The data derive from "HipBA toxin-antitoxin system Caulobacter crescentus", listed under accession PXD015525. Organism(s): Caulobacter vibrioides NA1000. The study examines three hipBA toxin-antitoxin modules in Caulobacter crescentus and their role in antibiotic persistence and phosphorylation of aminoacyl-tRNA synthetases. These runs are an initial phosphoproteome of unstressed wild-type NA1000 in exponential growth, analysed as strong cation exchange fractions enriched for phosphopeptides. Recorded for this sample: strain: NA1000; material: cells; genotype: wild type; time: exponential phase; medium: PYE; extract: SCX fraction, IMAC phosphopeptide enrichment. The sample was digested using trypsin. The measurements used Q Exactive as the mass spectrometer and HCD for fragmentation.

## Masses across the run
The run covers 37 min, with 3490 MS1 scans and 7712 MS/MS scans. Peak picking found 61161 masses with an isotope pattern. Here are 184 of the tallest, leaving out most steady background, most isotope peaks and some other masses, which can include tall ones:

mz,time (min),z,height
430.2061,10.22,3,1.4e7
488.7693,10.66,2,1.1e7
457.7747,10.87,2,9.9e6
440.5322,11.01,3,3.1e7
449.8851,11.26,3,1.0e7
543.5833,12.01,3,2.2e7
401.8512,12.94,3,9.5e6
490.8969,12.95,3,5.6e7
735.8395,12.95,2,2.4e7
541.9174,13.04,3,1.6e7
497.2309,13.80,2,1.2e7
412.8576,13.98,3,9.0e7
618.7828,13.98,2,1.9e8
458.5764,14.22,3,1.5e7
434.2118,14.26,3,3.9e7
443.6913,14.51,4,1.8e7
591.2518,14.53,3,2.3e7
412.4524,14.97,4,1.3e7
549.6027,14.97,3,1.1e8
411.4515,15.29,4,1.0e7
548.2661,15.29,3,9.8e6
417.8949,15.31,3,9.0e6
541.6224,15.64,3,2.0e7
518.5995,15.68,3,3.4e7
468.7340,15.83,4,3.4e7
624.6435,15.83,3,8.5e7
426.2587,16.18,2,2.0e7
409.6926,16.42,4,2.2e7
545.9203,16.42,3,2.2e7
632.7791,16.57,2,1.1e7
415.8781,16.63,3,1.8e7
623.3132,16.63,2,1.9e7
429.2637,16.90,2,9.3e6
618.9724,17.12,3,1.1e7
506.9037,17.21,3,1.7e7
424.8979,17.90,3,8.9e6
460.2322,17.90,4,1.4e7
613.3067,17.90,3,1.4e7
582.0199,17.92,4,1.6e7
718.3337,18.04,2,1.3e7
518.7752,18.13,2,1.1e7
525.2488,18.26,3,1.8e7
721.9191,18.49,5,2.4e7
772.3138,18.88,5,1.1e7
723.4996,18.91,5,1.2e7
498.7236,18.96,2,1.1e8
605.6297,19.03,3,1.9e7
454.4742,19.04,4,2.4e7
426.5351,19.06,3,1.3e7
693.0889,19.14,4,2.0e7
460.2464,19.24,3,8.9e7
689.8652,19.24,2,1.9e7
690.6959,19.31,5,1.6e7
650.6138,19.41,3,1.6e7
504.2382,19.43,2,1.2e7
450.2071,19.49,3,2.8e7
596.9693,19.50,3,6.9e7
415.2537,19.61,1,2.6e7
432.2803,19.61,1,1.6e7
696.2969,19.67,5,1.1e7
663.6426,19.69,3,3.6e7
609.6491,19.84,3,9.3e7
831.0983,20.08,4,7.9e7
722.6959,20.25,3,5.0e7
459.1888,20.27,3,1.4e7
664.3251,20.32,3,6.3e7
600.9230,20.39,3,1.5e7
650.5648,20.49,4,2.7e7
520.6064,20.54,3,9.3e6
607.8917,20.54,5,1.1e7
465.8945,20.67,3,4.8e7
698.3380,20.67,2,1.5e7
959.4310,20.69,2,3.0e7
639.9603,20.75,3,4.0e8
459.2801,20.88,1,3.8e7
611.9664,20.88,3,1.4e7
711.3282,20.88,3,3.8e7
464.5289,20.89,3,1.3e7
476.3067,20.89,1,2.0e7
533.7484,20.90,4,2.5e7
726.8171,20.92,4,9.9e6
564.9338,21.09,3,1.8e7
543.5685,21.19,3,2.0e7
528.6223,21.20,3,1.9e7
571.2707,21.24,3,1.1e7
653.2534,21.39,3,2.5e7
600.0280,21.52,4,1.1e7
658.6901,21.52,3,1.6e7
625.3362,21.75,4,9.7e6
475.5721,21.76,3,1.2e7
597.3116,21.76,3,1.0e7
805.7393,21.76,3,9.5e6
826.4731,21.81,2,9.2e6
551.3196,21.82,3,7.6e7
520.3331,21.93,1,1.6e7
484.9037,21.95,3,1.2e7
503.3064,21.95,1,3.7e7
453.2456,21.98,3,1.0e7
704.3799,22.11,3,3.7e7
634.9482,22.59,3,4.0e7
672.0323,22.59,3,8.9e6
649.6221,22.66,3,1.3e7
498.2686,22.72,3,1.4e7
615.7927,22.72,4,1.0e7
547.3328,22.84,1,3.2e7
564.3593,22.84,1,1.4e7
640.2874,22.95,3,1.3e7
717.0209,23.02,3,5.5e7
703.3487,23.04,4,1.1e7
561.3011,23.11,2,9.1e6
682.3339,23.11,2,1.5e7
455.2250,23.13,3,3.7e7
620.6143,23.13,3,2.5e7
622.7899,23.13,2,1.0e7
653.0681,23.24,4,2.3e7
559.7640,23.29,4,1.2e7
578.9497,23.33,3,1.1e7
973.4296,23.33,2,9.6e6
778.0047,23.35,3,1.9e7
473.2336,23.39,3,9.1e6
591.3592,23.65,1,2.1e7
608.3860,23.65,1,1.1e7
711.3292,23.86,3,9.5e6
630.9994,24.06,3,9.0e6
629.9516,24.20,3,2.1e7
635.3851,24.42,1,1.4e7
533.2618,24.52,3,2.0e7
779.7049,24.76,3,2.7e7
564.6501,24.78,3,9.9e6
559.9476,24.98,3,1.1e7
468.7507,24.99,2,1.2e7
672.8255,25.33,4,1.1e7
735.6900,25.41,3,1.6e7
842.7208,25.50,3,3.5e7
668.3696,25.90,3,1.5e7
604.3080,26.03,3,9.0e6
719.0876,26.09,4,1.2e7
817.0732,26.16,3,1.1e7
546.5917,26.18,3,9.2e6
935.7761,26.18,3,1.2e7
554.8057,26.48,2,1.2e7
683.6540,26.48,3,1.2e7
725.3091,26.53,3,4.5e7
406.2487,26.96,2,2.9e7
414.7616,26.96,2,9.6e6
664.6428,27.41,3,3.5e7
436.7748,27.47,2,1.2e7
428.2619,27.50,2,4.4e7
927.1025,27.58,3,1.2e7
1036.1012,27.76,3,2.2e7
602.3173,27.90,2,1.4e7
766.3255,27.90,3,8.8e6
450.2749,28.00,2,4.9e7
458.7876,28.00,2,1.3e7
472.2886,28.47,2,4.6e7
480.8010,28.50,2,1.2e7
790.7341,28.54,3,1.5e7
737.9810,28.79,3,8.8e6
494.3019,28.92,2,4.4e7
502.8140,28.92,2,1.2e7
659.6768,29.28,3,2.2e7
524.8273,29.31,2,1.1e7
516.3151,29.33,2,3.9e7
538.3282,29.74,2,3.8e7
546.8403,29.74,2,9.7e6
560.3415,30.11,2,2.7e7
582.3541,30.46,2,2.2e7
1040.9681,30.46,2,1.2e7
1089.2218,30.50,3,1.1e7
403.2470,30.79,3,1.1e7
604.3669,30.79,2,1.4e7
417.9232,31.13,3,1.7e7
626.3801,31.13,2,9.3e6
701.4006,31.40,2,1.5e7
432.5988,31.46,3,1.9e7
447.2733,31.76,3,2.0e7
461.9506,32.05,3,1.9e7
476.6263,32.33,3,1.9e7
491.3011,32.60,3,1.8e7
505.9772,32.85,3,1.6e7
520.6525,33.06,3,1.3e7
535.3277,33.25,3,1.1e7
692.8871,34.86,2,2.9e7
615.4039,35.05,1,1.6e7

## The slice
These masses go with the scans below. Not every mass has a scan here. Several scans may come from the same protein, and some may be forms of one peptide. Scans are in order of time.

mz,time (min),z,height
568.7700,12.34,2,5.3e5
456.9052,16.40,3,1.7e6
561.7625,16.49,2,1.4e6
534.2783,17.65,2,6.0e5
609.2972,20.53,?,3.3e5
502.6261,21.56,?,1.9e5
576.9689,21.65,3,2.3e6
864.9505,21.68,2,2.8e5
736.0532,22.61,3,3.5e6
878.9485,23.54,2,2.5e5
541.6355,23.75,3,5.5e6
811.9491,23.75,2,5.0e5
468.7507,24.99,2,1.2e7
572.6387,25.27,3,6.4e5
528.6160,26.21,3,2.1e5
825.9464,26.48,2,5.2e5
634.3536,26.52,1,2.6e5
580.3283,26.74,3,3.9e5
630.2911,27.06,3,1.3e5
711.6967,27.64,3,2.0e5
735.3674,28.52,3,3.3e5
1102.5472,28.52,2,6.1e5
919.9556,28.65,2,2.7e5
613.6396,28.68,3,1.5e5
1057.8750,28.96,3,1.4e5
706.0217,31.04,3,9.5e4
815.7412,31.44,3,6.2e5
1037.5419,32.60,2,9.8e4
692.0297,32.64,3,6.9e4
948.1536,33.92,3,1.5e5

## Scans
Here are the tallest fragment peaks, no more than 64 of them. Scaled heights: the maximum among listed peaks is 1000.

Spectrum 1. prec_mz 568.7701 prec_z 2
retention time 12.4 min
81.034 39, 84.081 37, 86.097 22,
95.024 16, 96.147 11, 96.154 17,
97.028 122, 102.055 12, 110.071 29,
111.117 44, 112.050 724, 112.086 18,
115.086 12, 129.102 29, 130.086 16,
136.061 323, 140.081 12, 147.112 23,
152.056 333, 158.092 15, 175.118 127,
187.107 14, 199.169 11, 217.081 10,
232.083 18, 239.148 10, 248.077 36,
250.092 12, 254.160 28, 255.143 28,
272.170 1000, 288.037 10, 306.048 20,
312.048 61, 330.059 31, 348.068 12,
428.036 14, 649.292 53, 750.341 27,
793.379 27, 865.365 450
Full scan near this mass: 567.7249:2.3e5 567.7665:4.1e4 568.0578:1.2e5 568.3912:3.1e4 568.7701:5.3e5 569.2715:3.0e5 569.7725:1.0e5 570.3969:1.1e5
Plausible peptides:
1. SEVRYDDPR 98%
From: TonB dependent receptor (CCNA_03615, A0A0H3CDK2)
Peak labels:
102.055	Imm-E
112.086	Imm-R-NH3
158.092	y1-NH3
175.118	y1
217.081	b2
254.160	y2-H2O
255.143	y2-NH3
272.170	y2
750.341	b6
865.365	b7

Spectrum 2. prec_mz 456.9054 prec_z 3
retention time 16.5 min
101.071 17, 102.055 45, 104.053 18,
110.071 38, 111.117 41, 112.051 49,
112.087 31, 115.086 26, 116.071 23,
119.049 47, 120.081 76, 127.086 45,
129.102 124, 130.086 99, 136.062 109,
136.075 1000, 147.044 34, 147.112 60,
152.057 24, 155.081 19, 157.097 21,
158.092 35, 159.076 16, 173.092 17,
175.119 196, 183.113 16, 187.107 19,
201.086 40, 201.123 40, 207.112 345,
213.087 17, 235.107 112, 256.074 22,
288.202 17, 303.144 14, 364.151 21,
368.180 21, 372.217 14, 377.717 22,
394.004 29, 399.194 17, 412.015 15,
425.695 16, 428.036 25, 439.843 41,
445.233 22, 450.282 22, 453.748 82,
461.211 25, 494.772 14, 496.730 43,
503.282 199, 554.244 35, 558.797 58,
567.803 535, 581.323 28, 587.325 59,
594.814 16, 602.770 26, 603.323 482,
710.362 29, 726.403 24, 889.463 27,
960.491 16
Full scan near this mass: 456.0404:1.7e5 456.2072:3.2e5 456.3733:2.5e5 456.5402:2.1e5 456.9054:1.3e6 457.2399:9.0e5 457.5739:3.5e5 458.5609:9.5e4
Plausible peptides:
1. YAEVYRGGNALR 99%
From: TonB dependent receptor (CCNA_03615, A0A0H3CDK2)
Peak labels:
102.055	Imm-E
112.087	Imm-R-NH3
136.075	Imm-Y
158.092	y1-NH3
173.092	internal-AE-CO
175.119	y1
201.086	internal-AE
207.112	a2
235.107	b2
288.202	y2
364.151	b3
372.217	y7++
445.233	y8-NH3++
453.748	y8++
494.772	y9-NH3++
496.730	b9-H2O++
503.282	y9++
558.797	y10-H2O++
567.803	y10++
587.325	y6
594.814	y11-NH3++
603.323	y11++
726.403	y7-NH3
889.463	y8-NH3

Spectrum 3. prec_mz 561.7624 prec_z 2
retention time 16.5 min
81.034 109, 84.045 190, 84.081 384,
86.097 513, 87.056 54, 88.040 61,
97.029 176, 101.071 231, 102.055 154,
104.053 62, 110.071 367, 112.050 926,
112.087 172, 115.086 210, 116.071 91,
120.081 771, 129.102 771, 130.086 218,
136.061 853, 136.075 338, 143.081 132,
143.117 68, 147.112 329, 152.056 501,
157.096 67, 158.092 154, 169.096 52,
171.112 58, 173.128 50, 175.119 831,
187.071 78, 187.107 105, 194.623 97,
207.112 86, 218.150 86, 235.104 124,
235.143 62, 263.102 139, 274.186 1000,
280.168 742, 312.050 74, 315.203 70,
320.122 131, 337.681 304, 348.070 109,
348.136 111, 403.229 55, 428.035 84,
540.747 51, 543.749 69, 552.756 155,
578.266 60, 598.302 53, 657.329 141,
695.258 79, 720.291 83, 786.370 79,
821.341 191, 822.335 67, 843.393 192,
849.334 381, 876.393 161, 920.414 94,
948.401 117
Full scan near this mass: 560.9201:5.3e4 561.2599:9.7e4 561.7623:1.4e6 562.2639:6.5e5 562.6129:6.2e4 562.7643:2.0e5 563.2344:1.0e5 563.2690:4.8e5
Plausible peptides:
1. (+27.99)-SFGEDREVR 85%
From: TonB dependent receptor (CCNA_03615, A0A0H3CDK2)
Peak labels:
84.045	Imm-E-H2O
88.040	a1
102.055	Imm-E
112.087	Imm-R-NH3
120.081	Imm-F
158.092	y1-NH3
175.119	y1
235.104	a2
263.102	b2
274.186	y2
280.168	y4++
320.122	b3
337.681	y5++
403.229	y3
552.756	prec-H2O++
657.329	y5-NH3
720.291	b6
786.370	y6-NH3
821.341	a7
843.393	y7-NH3
849.334	b7
920.414	a8
948.401	b8

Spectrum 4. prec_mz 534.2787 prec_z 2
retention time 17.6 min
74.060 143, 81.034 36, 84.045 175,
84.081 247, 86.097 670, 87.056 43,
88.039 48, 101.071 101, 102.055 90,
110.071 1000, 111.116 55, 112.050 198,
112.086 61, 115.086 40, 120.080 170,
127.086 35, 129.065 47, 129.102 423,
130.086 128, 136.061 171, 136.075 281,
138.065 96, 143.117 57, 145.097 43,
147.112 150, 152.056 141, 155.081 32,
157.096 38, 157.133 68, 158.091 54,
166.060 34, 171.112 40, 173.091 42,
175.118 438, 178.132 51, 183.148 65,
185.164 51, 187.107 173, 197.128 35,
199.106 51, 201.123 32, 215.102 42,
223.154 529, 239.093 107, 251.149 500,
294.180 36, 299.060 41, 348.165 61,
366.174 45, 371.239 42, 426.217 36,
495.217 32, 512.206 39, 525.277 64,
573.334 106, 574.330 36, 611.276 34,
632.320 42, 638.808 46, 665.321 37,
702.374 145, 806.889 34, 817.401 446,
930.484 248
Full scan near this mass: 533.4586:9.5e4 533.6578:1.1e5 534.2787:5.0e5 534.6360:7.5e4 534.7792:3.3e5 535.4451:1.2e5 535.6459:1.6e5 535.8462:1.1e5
Plausible peptides:
1. HLDEGLIDR 99%
From: Methionine--tRNA ligase (metG, B8H5U4)
Peak labels:
84.045	Imm-E-H2O
86.097	Imm-L/I
88.039	Imm-D
102.055	Imm-E
110.071	Imm-H
112.086	Imm-R-NH3
143.117	internal-GL-CO
158.091	y1-NH3
171.112	internal-GL
175.118	y1
223.154	a2
251.149	b2
348.165	b3-H2O
366.174	b3
495.217	b4
573.334	y5
665.321	b6
702.374	y6
817.401	y7
930.484	y8

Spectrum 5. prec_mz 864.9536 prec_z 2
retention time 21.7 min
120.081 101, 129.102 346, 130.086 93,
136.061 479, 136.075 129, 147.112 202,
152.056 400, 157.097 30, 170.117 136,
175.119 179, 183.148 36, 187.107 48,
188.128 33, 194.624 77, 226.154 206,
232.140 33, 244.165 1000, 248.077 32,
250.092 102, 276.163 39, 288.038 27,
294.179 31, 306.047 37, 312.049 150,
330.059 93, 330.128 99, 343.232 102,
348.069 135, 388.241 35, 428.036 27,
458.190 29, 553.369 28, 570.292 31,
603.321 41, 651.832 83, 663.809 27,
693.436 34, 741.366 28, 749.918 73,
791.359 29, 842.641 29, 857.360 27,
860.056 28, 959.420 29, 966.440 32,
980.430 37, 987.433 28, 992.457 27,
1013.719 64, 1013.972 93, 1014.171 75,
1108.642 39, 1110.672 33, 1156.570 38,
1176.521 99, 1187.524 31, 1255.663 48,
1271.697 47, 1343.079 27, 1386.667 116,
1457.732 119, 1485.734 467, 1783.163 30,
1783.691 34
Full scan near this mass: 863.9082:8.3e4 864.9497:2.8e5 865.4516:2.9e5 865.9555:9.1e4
Plausible peptides:
1. DDVQYGDNRLPIVPK 99%
From: TonB dependent receptor (CCNA_03615, A0A0H3CDK2)
Peak labels:
129.102	y1-H2O
130.086	y1-NH3
136.075	Imm-Y
147.112	y1
226.154	y2-H2O
244.165	y2
330.128	b3
343.232	y3
458.190	b4
553.369	y5
749.918	y13++
1108.642	y10
1176.521	b10
1271.697	y11
1386.667	b12
1457.732	a13
1485.734	b13

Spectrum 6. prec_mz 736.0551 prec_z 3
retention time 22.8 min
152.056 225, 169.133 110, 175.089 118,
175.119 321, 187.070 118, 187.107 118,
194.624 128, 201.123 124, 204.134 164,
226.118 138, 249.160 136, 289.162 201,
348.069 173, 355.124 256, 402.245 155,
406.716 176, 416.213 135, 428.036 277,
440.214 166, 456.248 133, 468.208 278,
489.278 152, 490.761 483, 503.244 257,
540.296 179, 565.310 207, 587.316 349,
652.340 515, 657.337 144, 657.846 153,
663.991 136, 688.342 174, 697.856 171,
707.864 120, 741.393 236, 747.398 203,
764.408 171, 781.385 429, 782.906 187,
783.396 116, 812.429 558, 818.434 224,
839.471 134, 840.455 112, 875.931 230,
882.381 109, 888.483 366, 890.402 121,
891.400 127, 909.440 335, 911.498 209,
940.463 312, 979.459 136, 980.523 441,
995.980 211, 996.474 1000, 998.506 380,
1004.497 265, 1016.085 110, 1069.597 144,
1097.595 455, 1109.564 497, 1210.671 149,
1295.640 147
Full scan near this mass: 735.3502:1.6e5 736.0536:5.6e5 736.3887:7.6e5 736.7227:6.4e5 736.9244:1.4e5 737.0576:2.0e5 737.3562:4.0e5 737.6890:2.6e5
Plausible peptides:
1. RLSETPGAVSVISQESYINR 99%
From: TonB dependent receptor (CCNA_03615, A0A0H3CDK2)
Peak labels:
175.119	y1
187.107	internal-VS
201.123	internal-LS
226.118	internal-PGA
289.162	y2
402.245	y3
406.716	b8++
456.248	b9++
490.761	b10-H2O++
540.296	b11-H2O++
565.310	y4
587.316	b5
652.340	y5
697.856	y12++
741.393	b7
781.385	y6
812.429	b8
909.440	y7
911.498	b9
979.459	y8-NH3
980.523	b10-H2O
996.474	y8
1069.597	a11
1097.595	b11
1109.564	y9
1210.671	b12
1295.640	y11

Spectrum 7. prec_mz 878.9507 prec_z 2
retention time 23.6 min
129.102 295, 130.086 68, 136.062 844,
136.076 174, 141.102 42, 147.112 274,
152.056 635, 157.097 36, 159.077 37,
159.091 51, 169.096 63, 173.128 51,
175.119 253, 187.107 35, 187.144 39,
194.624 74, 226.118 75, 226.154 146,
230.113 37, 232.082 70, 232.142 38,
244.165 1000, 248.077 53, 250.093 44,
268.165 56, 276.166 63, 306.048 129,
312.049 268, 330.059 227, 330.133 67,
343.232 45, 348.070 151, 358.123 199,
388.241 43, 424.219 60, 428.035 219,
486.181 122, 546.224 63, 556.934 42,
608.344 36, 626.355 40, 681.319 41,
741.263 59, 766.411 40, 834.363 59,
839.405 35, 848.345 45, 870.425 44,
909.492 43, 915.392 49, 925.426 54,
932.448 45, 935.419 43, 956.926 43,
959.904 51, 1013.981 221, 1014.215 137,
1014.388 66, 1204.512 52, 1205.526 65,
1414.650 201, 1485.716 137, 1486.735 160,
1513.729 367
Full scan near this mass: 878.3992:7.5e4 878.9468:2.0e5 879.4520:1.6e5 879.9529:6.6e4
Against scan 5, the neutral mass is about 27.99 Da heavier. Recurring here: that scan's y1, y2 and y3. Moved by the same mass: scan 5's b3 to 358.123, b4 to 486.181, b10 to 1204.512, b12 to 1414.650, b13 to 1513.729.
Plausible peptides:
1. (+27.99)-DDVQYGDNRLPIVPK 85%
From: TonB dependent receptor (CCNA_03615, A0A0H3CDK2)
Peak labels:
129.102	y1-H2O
130.086	y1-NH3
136.076	Imm-Y
147.112	y1
226.154	y2-H2O
244.165	y2
343.232	y3
358.123	b3
486.181	b4
546.224	b9++
870.425	prec-NH3++
1204.512	b10
1205.526	b10 isotope
1414.650	b12
1513.729	b13

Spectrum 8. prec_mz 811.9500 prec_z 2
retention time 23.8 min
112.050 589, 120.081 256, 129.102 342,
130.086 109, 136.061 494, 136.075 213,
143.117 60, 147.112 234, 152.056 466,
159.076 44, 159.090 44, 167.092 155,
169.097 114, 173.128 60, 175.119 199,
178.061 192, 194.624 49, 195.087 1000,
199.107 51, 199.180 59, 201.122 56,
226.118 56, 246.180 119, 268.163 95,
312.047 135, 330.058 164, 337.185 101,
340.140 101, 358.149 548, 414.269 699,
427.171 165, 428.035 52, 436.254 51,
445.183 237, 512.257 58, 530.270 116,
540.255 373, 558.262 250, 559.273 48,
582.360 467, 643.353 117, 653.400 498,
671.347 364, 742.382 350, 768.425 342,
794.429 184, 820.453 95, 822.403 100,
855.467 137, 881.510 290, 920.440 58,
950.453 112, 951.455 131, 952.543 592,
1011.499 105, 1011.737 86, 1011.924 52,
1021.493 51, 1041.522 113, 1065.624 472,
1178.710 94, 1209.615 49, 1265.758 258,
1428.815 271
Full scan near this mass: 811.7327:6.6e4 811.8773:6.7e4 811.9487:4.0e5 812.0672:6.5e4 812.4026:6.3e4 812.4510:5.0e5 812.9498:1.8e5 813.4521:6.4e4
Plausible peptides:
1. GHYSLLAIDAPAPAVK 99%
From: Small ribosomal subunit protein bS6 (rpsF, B8GVN6)
Peak labels:
129.102	y1-H2O
130.086	y1-NH3
136.075	Imm-Y
147.112	y1
167.092	a2
169.097	internal-AP
173.128	internal-SL-CO
195.087	b2
201.122	internal-SL
246.180	y2
268.163	internal-PAV
337.185	internal-APAP
340.140	b3-H2O
358.149	b3
414.269	y4
427.171	b4-H2O
436.254	internal-PAPAV
445.183	b4
512.257	b10-H2O++
530.270	a5
540.255	b5-H2O
558.262	b5
582.360	y6
643.353	a6
653.400	y7
671.347	b6
742.382	b7
768.425	y8
855.467	b8
881.510	y9
952.543	y10
1041.522	b10
1065.624	y11
1178.710	y12
1209.615	b12
1265.758	y13
1428.815	y14

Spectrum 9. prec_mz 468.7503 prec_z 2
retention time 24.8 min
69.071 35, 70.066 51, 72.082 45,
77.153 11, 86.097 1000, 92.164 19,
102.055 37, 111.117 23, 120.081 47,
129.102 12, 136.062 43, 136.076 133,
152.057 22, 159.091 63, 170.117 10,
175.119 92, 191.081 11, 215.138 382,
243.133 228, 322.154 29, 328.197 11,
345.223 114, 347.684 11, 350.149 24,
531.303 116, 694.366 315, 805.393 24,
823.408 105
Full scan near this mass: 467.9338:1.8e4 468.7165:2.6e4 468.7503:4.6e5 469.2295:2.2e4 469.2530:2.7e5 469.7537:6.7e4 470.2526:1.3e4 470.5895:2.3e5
Plausible peptides:
1. IEYWGLR 99%
From: Small ribosomal subunit protein bS6 (rpsF, B8GVN6)
Peak labels:
86.097	Imm-L/I
102.055	Imm-E
136.076	Imm-Y
159.091	Imm-W
175.119	y1
215.138	a2
243.133	b2
322.154	internal-YW-CO
328.197	y3-NH3
345.223	y3
347.684	y5++
350.149	internal-YW
531.303	y4
694.366	y5
805.393	y6-H2O
823.408	y6

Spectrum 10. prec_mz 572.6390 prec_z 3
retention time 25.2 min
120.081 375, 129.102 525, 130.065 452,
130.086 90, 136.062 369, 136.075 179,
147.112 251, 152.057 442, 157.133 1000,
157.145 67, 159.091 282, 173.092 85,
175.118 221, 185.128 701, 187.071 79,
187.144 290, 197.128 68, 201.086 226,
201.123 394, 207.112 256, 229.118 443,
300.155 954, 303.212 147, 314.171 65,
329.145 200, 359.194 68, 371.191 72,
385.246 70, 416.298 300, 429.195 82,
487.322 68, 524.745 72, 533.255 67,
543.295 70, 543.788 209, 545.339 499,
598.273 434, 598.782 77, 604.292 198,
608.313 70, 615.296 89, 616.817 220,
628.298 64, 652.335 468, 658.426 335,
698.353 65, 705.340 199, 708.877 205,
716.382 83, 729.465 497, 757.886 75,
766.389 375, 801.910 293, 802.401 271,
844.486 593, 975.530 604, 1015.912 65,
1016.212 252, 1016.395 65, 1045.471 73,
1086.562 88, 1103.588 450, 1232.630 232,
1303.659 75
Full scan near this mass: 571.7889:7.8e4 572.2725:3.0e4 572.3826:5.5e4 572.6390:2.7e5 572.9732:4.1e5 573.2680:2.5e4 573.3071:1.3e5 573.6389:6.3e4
Plausible peptides:
1. LADLAEQMDAIEIRK 99%
From: Methionine--tRNA ligase (metG, B8H5U4)
Peak labels:
129.102	y1-H2O
130.086	y1-NH3
147.112	y1
157.133	a2
173.092	internal-AE-CO
185.128	b2
187.071	internal-AD
201.086	internal-AE
201.123	internal-DL-CO
229.118	internal-DL
300.155	b3
303.212	y2
314.171	internal-LAE
329.145	internal-AEQ
371.191	internal-ADLA
416.298	y3
429.195	internal-DLAE
543.295	y9-H2O++
543.788	y9-NH3++
545.339	y4
616.817	y10++
652.335	y11++
658.426	y5
708.877	y12++
729.465	y6
757.886	y13-NH3++
766.389	y13++
801.910	y14++
844.486	y7
975.530	y8
1086.562	y9-NH3
1103.588	y9
1232.630	y10
1303.659	y11

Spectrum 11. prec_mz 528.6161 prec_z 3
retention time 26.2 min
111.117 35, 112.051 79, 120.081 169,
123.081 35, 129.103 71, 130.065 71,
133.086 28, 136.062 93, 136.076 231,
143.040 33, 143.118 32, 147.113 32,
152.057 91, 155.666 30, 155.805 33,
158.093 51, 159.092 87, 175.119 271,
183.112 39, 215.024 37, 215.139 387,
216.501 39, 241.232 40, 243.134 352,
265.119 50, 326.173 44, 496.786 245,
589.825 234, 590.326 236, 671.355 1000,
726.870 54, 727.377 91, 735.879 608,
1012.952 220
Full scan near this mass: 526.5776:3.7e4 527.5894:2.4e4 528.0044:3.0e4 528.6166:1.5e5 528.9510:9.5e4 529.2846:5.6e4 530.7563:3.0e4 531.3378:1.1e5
Relative to scan 9, the neutral mass is about 647.34 Da heavier. Recurring here: that scan's b2 and y1. Moved by the same mass, divided by the ion's charge: scan 9's y5++ to 671.355 (y10++ here).
Plausible peptides:
1. IEYWGLRNLTYR 90%
From: Small ribosomal subunit protein bS6 (rpsF, B8GVN6)
Peak labels:
136.076	Imm-Y
158.093	y1-NH3
159.092	Imm-W
175.119	y1
215.139	a2
243.134	b2
265.119	internal-TY
496.786	y8++
589.825	y9++
590.326	y9++ isotope
671.355	y10++
726.870	y11-H2O++
727.377	y11-H2O++ isotope
735.879	y11++

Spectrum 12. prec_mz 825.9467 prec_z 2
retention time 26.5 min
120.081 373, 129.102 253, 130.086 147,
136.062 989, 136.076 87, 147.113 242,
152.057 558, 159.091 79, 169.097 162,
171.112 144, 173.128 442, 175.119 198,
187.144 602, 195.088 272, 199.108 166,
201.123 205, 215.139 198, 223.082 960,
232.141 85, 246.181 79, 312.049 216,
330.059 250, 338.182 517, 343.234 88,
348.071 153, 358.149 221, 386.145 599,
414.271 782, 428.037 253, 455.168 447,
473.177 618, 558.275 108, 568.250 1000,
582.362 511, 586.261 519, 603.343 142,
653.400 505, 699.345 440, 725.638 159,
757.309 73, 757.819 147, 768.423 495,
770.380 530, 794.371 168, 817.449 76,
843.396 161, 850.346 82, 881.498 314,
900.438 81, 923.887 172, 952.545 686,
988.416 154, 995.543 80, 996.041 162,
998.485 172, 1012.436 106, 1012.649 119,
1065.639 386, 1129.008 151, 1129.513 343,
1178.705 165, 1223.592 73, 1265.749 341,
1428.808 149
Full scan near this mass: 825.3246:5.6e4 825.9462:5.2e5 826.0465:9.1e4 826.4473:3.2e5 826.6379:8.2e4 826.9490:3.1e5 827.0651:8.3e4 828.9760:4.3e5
Compared with scan 8, this peptide measures about 27.99 Da heavier. The peaks in common include scan 8's y7, y8, y9, y10, y11, y12, y13 and y14. Moved by the same mass: that scan's b2 to 223.082, b3 to 386.145, b4 to 473.177, b5 to 586.261, b6 to 699.345.
Plausible peptides:
1. (+27.99)-GHYSLLAIDAPAPAVK 90%
From: Small ribosomal subunit protein bS6 (rpsF, B8GVN6)
Peak labels:
129.102	y1-H2O
130.086	y1-NH3
136.076	Imm-Y
147.113	y1
169.097	internal-AP
171.112	internal-AV
173.128	internal-SL-CO
195.088	a2
201.123	internal-SL
223.082	b2
246.181	y2
358.149	a3
386.145	b3
414.271	y4
455.168	b4-H2O
473.177	b4
568.250	b5-H2O
582.362	y6
586.261	b5
653.400	y7
699.345	b6
768.423	y8
770.380	b7
881.498	y9
952.545	y10
998.485	b9
1065.639	y11
1178.705	y12
1265.749	y13
1428.808	y14

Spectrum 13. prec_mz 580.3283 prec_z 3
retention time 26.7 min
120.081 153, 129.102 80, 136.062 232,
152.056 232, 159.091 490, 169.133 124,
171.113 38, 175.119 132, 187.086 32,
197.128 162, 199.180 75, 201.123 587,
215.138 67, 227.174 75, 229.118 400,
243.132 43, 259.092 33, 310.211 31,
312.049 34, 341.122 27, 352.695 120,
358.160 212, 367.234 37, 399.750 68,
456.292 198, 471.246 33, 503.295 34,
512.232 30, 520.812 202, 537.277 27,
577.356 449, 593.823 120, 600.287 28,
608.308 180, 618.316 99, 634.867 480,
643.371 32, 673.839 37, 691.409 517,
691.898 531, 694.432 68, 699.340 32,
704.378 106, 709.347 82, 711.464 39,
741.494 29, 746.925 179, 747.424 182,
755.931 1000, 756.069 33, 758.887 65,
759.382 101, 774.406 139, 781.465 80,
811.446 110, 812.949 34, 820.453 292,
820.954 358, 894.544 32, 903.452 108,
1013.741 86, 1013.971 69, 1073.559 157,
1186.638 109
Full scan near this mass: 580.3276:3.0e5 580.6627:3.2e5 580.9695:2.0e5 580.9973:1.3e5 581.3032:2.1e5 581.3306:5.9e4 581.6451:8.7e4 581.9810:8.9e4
Plausible peptides:
1. VEELDLELSPVLARR 99%
From: Small ribosomal subunit protein bS6 (rpsF, B8GVN6)
Peak labels:
169.133	internal-PV-CO
175.119	y1
197.128	internal-PV
201.123	a2
215.138	internal-EL-CO
229.118	b2
243.132	internal-EL
259.092	internal-EE
310.211	internal-PVL
358.160	b3
399.750	y7++
456.292	y8++
471.246	b4
520.812	y9++
577.356	y10++
634.867	y11++
691.409	y12++
694.432	y6-NH3
711.464	y6
746.925	y13-H2O++
747.424	y13-NH3++
755.931	y13++
781.465	y7-NH3
811.446	y14-H2O++
820.453	y14++
820.954	y14++ isotope
894.544	y8-NH3
Another precursor seems to contribute: GDWPVIGLEGVDEARK, 3+, precursor 580.97. Ions: y4 503.295, y5 618.316, y7 774.406, y8 903.452, y10 1073.559, y11 1186.638

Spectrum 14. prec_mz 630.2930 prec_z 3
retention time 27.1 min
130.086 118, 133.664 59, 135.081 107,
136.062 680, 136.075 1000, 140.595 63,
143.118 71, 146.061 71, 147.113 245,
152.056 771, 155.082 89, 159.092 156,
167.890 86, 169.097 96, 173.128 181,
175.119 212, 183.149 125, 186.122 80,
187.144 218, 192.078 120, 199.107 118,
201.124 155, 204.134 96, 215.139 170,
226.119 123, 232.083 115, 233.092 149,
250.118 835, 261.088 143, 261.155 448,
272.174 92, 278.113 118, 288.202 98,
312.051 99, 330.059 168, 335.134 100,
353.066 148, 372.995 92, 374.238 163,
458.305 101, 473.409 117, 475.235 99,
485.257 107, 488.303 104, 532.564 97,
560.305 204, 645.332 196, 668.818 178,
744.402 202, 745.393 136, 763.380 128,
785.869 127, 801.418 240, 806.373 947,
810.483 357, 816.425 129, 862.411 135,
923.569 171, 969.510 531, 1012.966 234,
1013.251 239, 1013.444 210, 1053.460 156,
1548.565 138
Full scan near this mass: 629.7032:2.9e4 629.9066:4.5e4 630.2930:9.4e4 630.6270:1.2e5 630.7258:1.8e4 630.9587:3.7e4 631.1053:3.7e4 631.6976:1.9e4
Plausible peptides:
1. NYGAFGRFDWDGEIGGK 99%
From: TonB dependent receptor (CCNA_03615, A0A0H3CDK2)
Peak labels:
130.086	y1-NH3
136.075	Imm-Y
147.113	y1
159.092	Imm-W
186.122	y2-H2O
204.134	y2
250.118	a2
261.088	b2-NH3
261.155	y3
278.113	b2
335.134	b3
374.238	y4
560.305	y6
668.818	y12++
806.373	y15++

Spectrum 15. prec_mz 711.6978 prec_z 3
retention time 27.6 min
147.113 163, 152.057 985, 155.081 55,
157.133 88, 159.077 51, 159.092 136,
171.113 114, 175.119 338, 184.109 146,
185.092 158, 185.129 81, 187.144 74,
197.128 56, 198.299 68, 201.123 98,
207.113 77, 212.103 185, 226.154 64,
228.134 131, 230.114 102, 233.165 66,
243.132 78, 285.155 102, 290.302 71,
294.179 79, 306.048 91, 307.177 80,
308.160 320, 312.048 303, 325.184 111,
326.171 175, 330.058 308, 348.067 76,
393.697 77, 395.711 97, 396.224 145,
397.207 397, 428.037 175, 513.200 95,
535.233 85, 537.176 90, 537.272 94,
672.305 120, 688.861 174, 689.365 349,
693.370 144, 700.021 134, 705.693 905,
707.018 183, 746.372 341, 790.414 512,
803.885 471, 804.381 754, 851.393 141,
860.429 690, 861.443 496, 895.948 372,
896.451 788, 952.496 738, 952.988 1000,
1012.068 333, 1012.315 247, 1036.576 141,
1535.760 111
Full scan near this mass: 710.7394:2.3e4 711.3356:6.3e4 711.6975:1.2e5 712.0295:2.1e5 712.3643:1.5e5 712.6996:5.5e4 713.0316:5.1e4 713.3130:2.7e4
Plausible peptides:
1. QTLALDDMLRDAPGVYAQR 99%
From: TonB dependent receptor (CCNA_03615, A0A0H3CDK2)
Peak labels:
155.081	internal-PG
157.133	internal-LA-CO
175.119	y1
185.129	internal-LA
212.103	b2-H2O
230.114	b2
325.184	b3-H2O
326.171	b3-NH3
395.711	y7++
396.224	b4-H2O
397.207	b4-NH3
537.272	y4
688.861	y12++
693.370	y6
705.693	prec-H2O+++
746.372	y13++
790.414	y7
803.885	y14++
804.381	y14++ isotope
860.429	y15++
861.443	y8
895.948	y16++
896.451	y16++ isotope
952.496	y17++

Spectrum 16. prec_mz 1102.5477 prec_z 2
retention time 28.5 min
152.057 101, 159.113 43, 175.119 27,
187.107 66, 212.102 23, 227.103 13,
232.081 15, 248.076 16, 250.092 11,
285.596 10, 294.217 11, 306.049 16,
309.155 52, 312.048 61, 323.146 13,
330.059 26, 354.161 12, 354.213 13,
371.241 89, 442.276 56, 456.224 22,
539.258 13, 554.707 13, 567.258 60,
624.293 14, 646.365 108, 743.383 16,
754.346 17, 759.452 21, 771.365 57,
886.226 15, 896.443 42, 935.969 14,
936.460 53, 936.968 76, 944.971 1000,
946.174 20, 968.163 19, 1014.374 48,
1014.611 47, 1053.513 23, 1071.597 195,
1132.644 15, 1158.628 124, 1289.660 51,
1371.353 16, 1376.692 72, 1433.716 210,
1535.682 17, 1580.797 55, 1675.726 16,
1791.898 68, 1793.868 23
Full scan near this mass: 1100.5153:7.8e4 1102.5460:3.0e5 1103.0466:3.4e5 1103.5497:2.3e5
Plausible peptides:
1. SVEPPNFGSMSPTNIGFAPVR 99%
From: TonB dependent receptor (CCNA_03615, A0A0H3CDK2)
Peak labels:
159.113	a2
175.119	y1
187.107	b2
212.102	internal-PN
227.103	internal-EP
309.155	internal-PPN
354.213	y3-NH3
371.241	y3
442.276	y4
456.224	internal-PPNF
624.293	b6
646.365	y6
754.346	b7-NH3
759.452	y7
771.365	b7
896.443	y17++
935.969	y18-H2O++
936.460	y18-NH3++
936.968	y18-NH3++ isotope
944.971	y18++
1071.597	y10
1158.628	y11
1289.660	y12
1376.692	y13
1433.716	y14
1580.797	y15
1791.898	y17

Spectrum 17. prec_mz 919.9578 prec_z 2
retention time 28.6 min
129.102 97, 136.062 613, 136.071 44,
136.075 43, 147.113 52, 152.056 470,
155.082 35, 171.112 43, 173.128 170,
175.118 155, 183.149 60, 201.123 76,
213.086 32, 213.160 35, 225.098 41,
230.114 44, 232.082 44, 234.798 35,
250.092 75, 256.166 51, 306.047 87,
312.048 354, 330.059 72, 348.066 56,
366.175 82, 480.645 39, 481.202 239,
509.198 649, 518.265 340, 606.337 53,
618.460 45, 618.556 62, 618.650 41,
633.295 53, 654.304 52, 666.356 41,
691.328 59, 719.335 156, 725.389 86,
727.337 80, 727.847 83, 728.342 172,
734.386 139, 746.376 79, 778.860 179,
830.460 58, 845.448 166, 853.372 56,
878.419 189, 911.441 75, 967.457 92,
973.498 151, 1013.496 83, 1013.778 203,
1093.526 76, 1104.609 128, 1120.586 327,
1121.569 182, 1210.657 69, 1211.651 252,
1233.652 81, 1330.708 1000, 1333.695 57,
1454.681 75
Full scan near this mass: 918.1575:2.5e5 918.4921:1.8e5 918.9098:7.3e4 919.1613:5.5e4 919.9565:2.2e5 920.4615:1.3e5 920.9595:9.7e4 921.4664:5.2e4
Plausible peptides:
1. (+27.99)-DLDHPIFQVIDQQSR 80%
From: TonB dependent receptor (CCNA_03615, A0A0H3CDK2), if the peptide is right
Peak labels:
175.118	y1
366.175	internal-LDH
481.202	a4
509.198	b4
518.265	y4
633.295	y5
719.335	b6
734.386	y12++
746.376	y6
845.448	y7
911.441	prec-NH3++
973.498	y8
1093.526	b9
1233.652	y10
1330.708	y11

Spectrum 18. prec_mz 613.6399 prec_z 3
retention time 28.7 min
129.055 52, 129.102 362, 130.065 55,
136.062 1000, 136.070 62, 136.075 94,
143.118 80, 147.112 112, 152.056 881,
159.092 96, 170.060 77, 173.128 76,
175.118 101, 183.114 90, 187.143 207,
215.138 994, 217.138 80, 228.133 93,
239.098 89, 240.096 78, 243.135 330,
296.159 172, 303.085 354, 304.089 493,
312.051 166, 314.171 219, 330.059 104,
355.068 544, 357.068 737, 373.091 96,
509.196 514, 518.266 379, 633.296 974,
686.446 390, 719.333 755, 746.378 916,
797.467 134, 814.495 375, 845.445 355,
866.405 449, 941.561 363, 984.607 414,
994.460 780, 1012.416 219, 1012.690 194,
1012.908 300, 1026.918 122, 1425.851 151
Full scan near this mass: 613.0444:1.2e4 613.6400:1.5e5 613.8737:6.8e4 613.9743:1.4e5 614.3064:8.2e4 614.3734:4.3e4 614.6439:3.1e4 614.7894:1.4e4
Plausible peptides:
1. (+27.99)-DLDHPIFQVIDQQSR 65%
From: TonB dependent receptor (CCNA_03615, A0A0H3CDK2), if the peptide is right
Peak labels:
175.118	y1
509.196	b4
518.266	y4
633.296	y5
719.333	b6
746.378	y6
845.445	y7
866.405	b7
994.460	b8

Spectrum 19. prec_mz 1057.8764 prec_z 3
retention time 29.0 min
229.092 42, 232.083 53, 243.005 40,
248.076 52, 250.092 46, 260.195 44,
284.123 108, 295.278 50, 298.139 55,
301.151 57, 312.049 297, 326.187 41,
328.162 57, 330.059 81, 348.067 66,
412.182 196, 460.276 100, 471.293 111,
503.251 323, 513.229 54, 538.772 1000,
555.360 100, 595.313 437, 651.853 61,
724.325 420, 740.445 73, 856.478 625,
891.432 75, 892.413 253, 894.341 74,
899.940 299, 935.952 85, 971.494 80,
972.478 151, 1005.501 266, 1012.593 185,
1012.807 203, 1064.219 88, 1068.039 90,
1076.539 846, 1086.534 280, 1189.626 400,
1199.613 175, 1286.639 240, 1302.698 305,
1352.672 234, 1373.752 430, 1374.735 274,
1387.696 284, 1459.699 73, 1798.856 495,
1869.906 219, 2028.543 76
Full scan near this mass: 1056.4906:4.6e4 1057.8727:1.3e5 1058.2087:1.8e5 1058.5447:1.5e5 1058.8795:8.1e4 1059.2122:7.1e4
Plausible peptides:
1. VATHDAEPALALIAPDAQTSLDDPEAVEALK 99%
From: Uncharacterized protein (CCNA_01201, A0A0H3C8W1)
Peak labels:
260.195	y2
284.123	internal-APD
298.139	internal-AEP
301.151	internal-AQT
412.182	internal-PDAQ
460.276	y4
503.251	b10++
513.229	internal-PDAQT
538.772	b11++
595.313	b12++
651.853	b13++
724.325	b7
856.478	y8
891.432	y17-NH3++
892.413	b9
899.940	y17++
971.494	y9
1005.501	b10
1076.539	b11
1086.534	y10
1189.626	b12
1199.613	y11
1286.639	y12
1302.698	b13
1373.752	b14
1387.696	y13
1798.856	y17
1869.906	y18

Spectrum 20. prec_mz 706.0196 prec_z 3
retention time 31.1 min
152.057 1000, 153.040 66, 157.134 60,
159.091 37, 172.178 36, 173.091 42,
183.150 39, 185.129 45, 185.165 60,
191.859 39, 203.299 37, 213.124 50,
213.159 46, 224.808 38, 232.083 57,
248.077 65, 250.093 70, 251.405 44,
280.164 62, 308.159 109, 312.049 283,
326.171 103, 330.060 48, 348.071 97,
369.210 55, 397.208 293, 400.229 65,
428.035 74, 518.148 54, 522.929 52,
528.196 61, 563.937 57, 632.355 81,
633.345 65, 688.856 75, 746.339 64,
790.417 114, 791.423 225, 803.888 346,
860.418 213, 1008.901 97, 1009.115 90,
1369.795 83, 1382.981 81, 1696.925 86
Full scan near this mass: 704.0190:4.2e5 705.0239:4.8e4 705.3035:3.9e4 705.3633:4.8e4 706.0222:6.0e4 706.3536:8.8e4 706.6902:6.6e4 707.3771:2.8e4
Relative to scan 15, the neutral mass is about 17.03 Da lighter. Shared peaks include scan 15's y7, y12++, y14++ and y15++.
Plausible peptides:
1. (-17.03)-QTLALDDMLRDAPGVYAQR 90%
From: TonB dependent receptor (CCNA_03615, A0A0H3CDK2)
Peak labels:
308.159	b3-H2O
326.171	b3
369.210	a4
397.208	b4
688.856	y12++
790.417	y7
803.888	y14++
860.418	y15++

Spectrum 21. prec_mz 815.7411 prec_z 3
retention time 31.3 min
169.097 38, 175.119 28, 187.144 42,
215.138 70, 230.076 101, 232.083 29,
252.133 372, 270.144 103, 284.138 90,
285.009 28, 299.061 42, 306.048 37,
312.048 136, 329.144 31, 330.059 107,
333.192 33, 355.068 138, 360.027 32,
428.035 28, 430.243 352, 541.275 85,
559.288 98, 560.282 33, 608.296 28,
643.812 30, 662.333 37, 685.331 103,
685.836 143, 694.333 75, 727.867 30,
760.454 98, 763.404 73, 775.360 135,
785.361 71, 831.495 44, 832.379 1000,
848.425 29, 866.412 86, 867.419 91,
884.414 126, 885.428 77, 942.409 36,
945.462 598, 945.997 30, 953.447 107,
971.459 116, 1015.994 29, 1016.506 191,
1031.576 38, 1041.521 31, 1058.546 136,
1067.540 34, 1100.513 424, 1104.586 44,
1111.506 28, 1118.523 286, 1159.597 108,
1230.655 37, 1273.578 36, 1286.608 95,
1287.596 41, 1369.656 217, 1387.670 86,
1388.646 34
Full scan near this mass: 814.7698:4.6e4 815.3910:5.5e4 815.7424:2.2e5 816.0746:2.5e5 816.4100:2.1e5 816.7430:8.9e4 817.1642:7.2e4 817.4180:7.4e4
Plausible peptides:
1. DNVAFHTVSFPATILGSEEPWK 99%
From: Methionine--tRNA ligase (metG, B8H5U4)
Peak labels:
169.097	internal-PA
187.144	internal-TI-CO
215.138	internal-TI
230.076	b2
252.133	internal-PAT-H2O
270.144	internal-PAT
284.138	internal-PW
329.144	b3
333.192	y2
430.243	y3
541.275	y4-H2O
559.288	y4
608.296	b11++
643.812	b12++
685.331	b13-H2O++
685.836	b13-H2O++ isotope
694.333	b13++
775.360	y6
785.361	b7
832.379	y7
866.412	b8-H2O
867.419	b8-H2O isotope
884.414	b8
945.462	y8
953.447	b9-H2O
971.459	b9
1041.521	y9-NH3
1058.546	y9
1100.513	b10-H2O
1118.523	b10
1159.597	y10
1286.608	b12
1369.656	b13-H2O
1387.670	b13

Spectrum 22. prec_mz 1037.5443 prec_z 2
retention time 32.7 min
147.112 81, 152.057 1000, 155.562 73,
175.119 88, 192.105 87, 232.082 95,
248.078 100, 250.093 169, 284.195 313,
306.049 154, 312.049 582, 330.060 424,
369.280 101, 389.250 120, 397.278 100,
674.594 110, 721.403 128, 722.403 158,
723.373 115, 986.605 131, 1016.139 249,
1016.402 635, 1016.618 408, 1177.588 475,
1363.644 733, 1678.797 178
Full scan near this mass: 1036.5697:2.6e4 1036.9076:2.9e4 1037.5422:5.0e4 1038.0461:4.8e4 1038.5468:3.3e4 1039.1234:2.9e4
Plausible peptides:
1. IGLLWQGEGGDQVFANLTR 90%
From: TonB dependent receptor (CCNA_03615, A0A0H3CDK2)
Peak labels:
175.119	y1
284.195	b3
389.250	y3
397.278	b4
721.403	y6
1177.588	y11
1363.644	y13

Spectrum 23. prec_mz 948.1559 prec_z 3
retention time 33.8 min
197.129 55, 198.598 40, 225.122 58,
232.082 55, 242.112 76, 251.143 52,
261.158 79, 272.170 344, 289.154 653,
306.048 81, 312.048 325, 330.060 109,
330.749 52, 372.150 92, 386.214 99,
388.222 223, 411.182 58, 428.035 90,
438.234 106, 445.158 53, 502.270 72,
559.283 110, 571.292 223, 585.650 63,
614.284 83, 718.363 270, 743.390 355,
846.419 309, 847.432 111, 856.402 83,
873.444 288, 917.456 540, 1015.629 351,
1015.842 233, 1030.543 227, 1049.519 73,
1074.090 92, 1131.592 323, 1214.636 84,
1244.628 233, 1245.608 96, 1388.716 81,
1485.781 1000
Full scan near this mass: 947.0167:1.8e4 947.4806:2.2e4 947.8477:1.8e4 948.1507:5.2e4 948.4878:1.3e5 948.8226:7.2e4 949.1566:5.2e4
Plausible peptides:
1. (+27.99)-FIVNGSNINQEIPGSLTLAQFNANPR 90%
From: TonB dependent receptor (CCNA_03615, A0A0H3CDK2)
Peak labels:
242.112	internal-PGS
261.158	a2
272.170	y2
289.154	b2
372.150	internal-NQE
386.214	y3
388.222	b3
502.270	b4
559.283	b5
571.292	y5
718.363	y6
743.390	y14++
846.419	y7
873.444	b8
917.456	y8
1030.543	y9
1131.592	y10
1388.716	y13
1485.781	y14

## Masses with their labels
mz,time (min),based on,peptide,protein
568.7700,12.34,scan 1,SEVRYDDPR,TonB dependent receptor (A0A0H3CDK2)
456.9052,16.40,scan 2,YAEVYRGGNALR,TonB dependent receptor (A0A0H3CDK2)
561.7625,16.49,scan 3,(+27.99)-SFGEDREVR,TonB dependent receptor (A0A0H3CDK2)
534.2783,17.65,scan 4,HLDEGLIDR,metG
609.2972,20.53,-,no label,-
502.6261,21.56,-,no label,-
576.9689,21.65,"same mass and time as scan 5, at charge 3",DDVQYGDNRLPIVPK,TonB dependent receptor (A0A0H3CDK2)
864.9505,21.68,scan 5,DDVQYGDNRLPIVPK,TonB dependent receptor (A0A0H3CDK2)
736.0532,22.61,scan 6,RLSETPGAVSVISQESYINR,TonB dependent receptor (A0A0H3CDK2)
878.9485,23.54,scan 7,(+27.99)-DDVQYGDNRLPIVPK,TonB dependent receptor (A0A0H3CDK2)
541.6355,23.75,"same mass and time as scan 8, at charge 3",GHYSLLAIDAPAPAVK,rpsF
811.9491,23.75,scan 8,GHYSLLAIDAPAPAVK,rpsF
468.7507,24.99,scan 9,IEYWGLR,rpsF
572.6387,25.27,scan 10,LADLAEQMDAIEIRK,metG
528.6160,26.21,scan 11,IEYWGLRNLTYR,rpsF
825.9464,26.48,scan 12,(+27.99)-GHYSLLAIDAPAPAVK,rpsF
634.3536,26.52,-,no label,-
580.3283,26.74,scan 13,VEELDLELSPVLARR,rpsF
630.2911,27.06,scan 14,NYGAFGRFDWDGEIGGK,TonB dependent receptor (A0A0H3CDK2)
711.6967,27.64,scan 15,QTLALDDMLRDAPGVYAQR,TonB dependent receptor (A0A0H3CDK2)
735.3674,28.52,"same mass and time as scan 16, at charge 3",SVEPPNFGSMSPTNIGFAPVR,TonB dependent receptor (A0A0H3CDK2)
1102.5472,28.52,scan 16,SVEPPNFGSMSPTNIGFAPVR,TonB dependent receptor (A0A0H3CDK2)
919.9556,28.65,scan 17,(+27.99)-DLDHPIFQVIDQQSR (uncertain),"TonB dependent receptor (A0A0H3CDK2), if the peptide is right"
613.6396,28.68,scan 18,(+27.99)-DLDHPIFQVIDQQSR (uncertain),"TonB dependent receptor (A0A0H3CDK2), if the peptide is right"
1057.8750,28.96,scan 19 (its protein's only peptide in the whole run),VATHDAEPALALIAPDAQTSLDDPEAVEALK,Uncharacterized protein (A0A0H3C8W1) (rests on one peptide)
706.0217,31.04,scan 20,(-17.03)-QTLALDDMLRDAPGVYAQR,TonB dependent receptor (A0A0H3CDK2)
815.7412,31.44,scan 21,DNVAFHTVSFPATILGSEEPWK,metG
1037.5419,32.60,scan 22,IGLLWQGEGGDQVFANLTR,TonB dependent receptor (A0A0H3CDK2)
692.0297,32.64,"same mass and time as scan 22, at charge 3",IGLLWQGEGGDQVFANLTR,TonB dependent receptor (A0A0H3CDK2)
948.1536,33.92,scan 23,(+27.99)-FIVNGSNINQEIPGSLTLAQFNANPR,TonB dependent receptor (A0A0H3CDK2)

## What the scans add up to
- Scans 1, 2, 3, 5, 6, 7, 14, 15, 16, 20, 22 and 23: 10 peptides of TonB dependent receptor (CCNA_03615, A0A0H3CDK2). These scans cover residues 58-96, 148-159, 240-274, 333-349, 446-485, 569-583 and 588-596 of its 686 residues. Scans 17 and 18 may belong here too.
- Scans 4, 10 and 21: 3 peptides of Methionine--tRNA ligase (metG, B8H5U4). These scans cover residues 221-229, 304-325 and 438-452 of its 569 residues.
- Scans 8, 9, 11, 12 and 13: 4 peptides of Small ribosomal subunit protein bS6 (rpsF, B8GVN6). These scans cover residues 40-51, 58-73 and 93-107 of its 126 residues.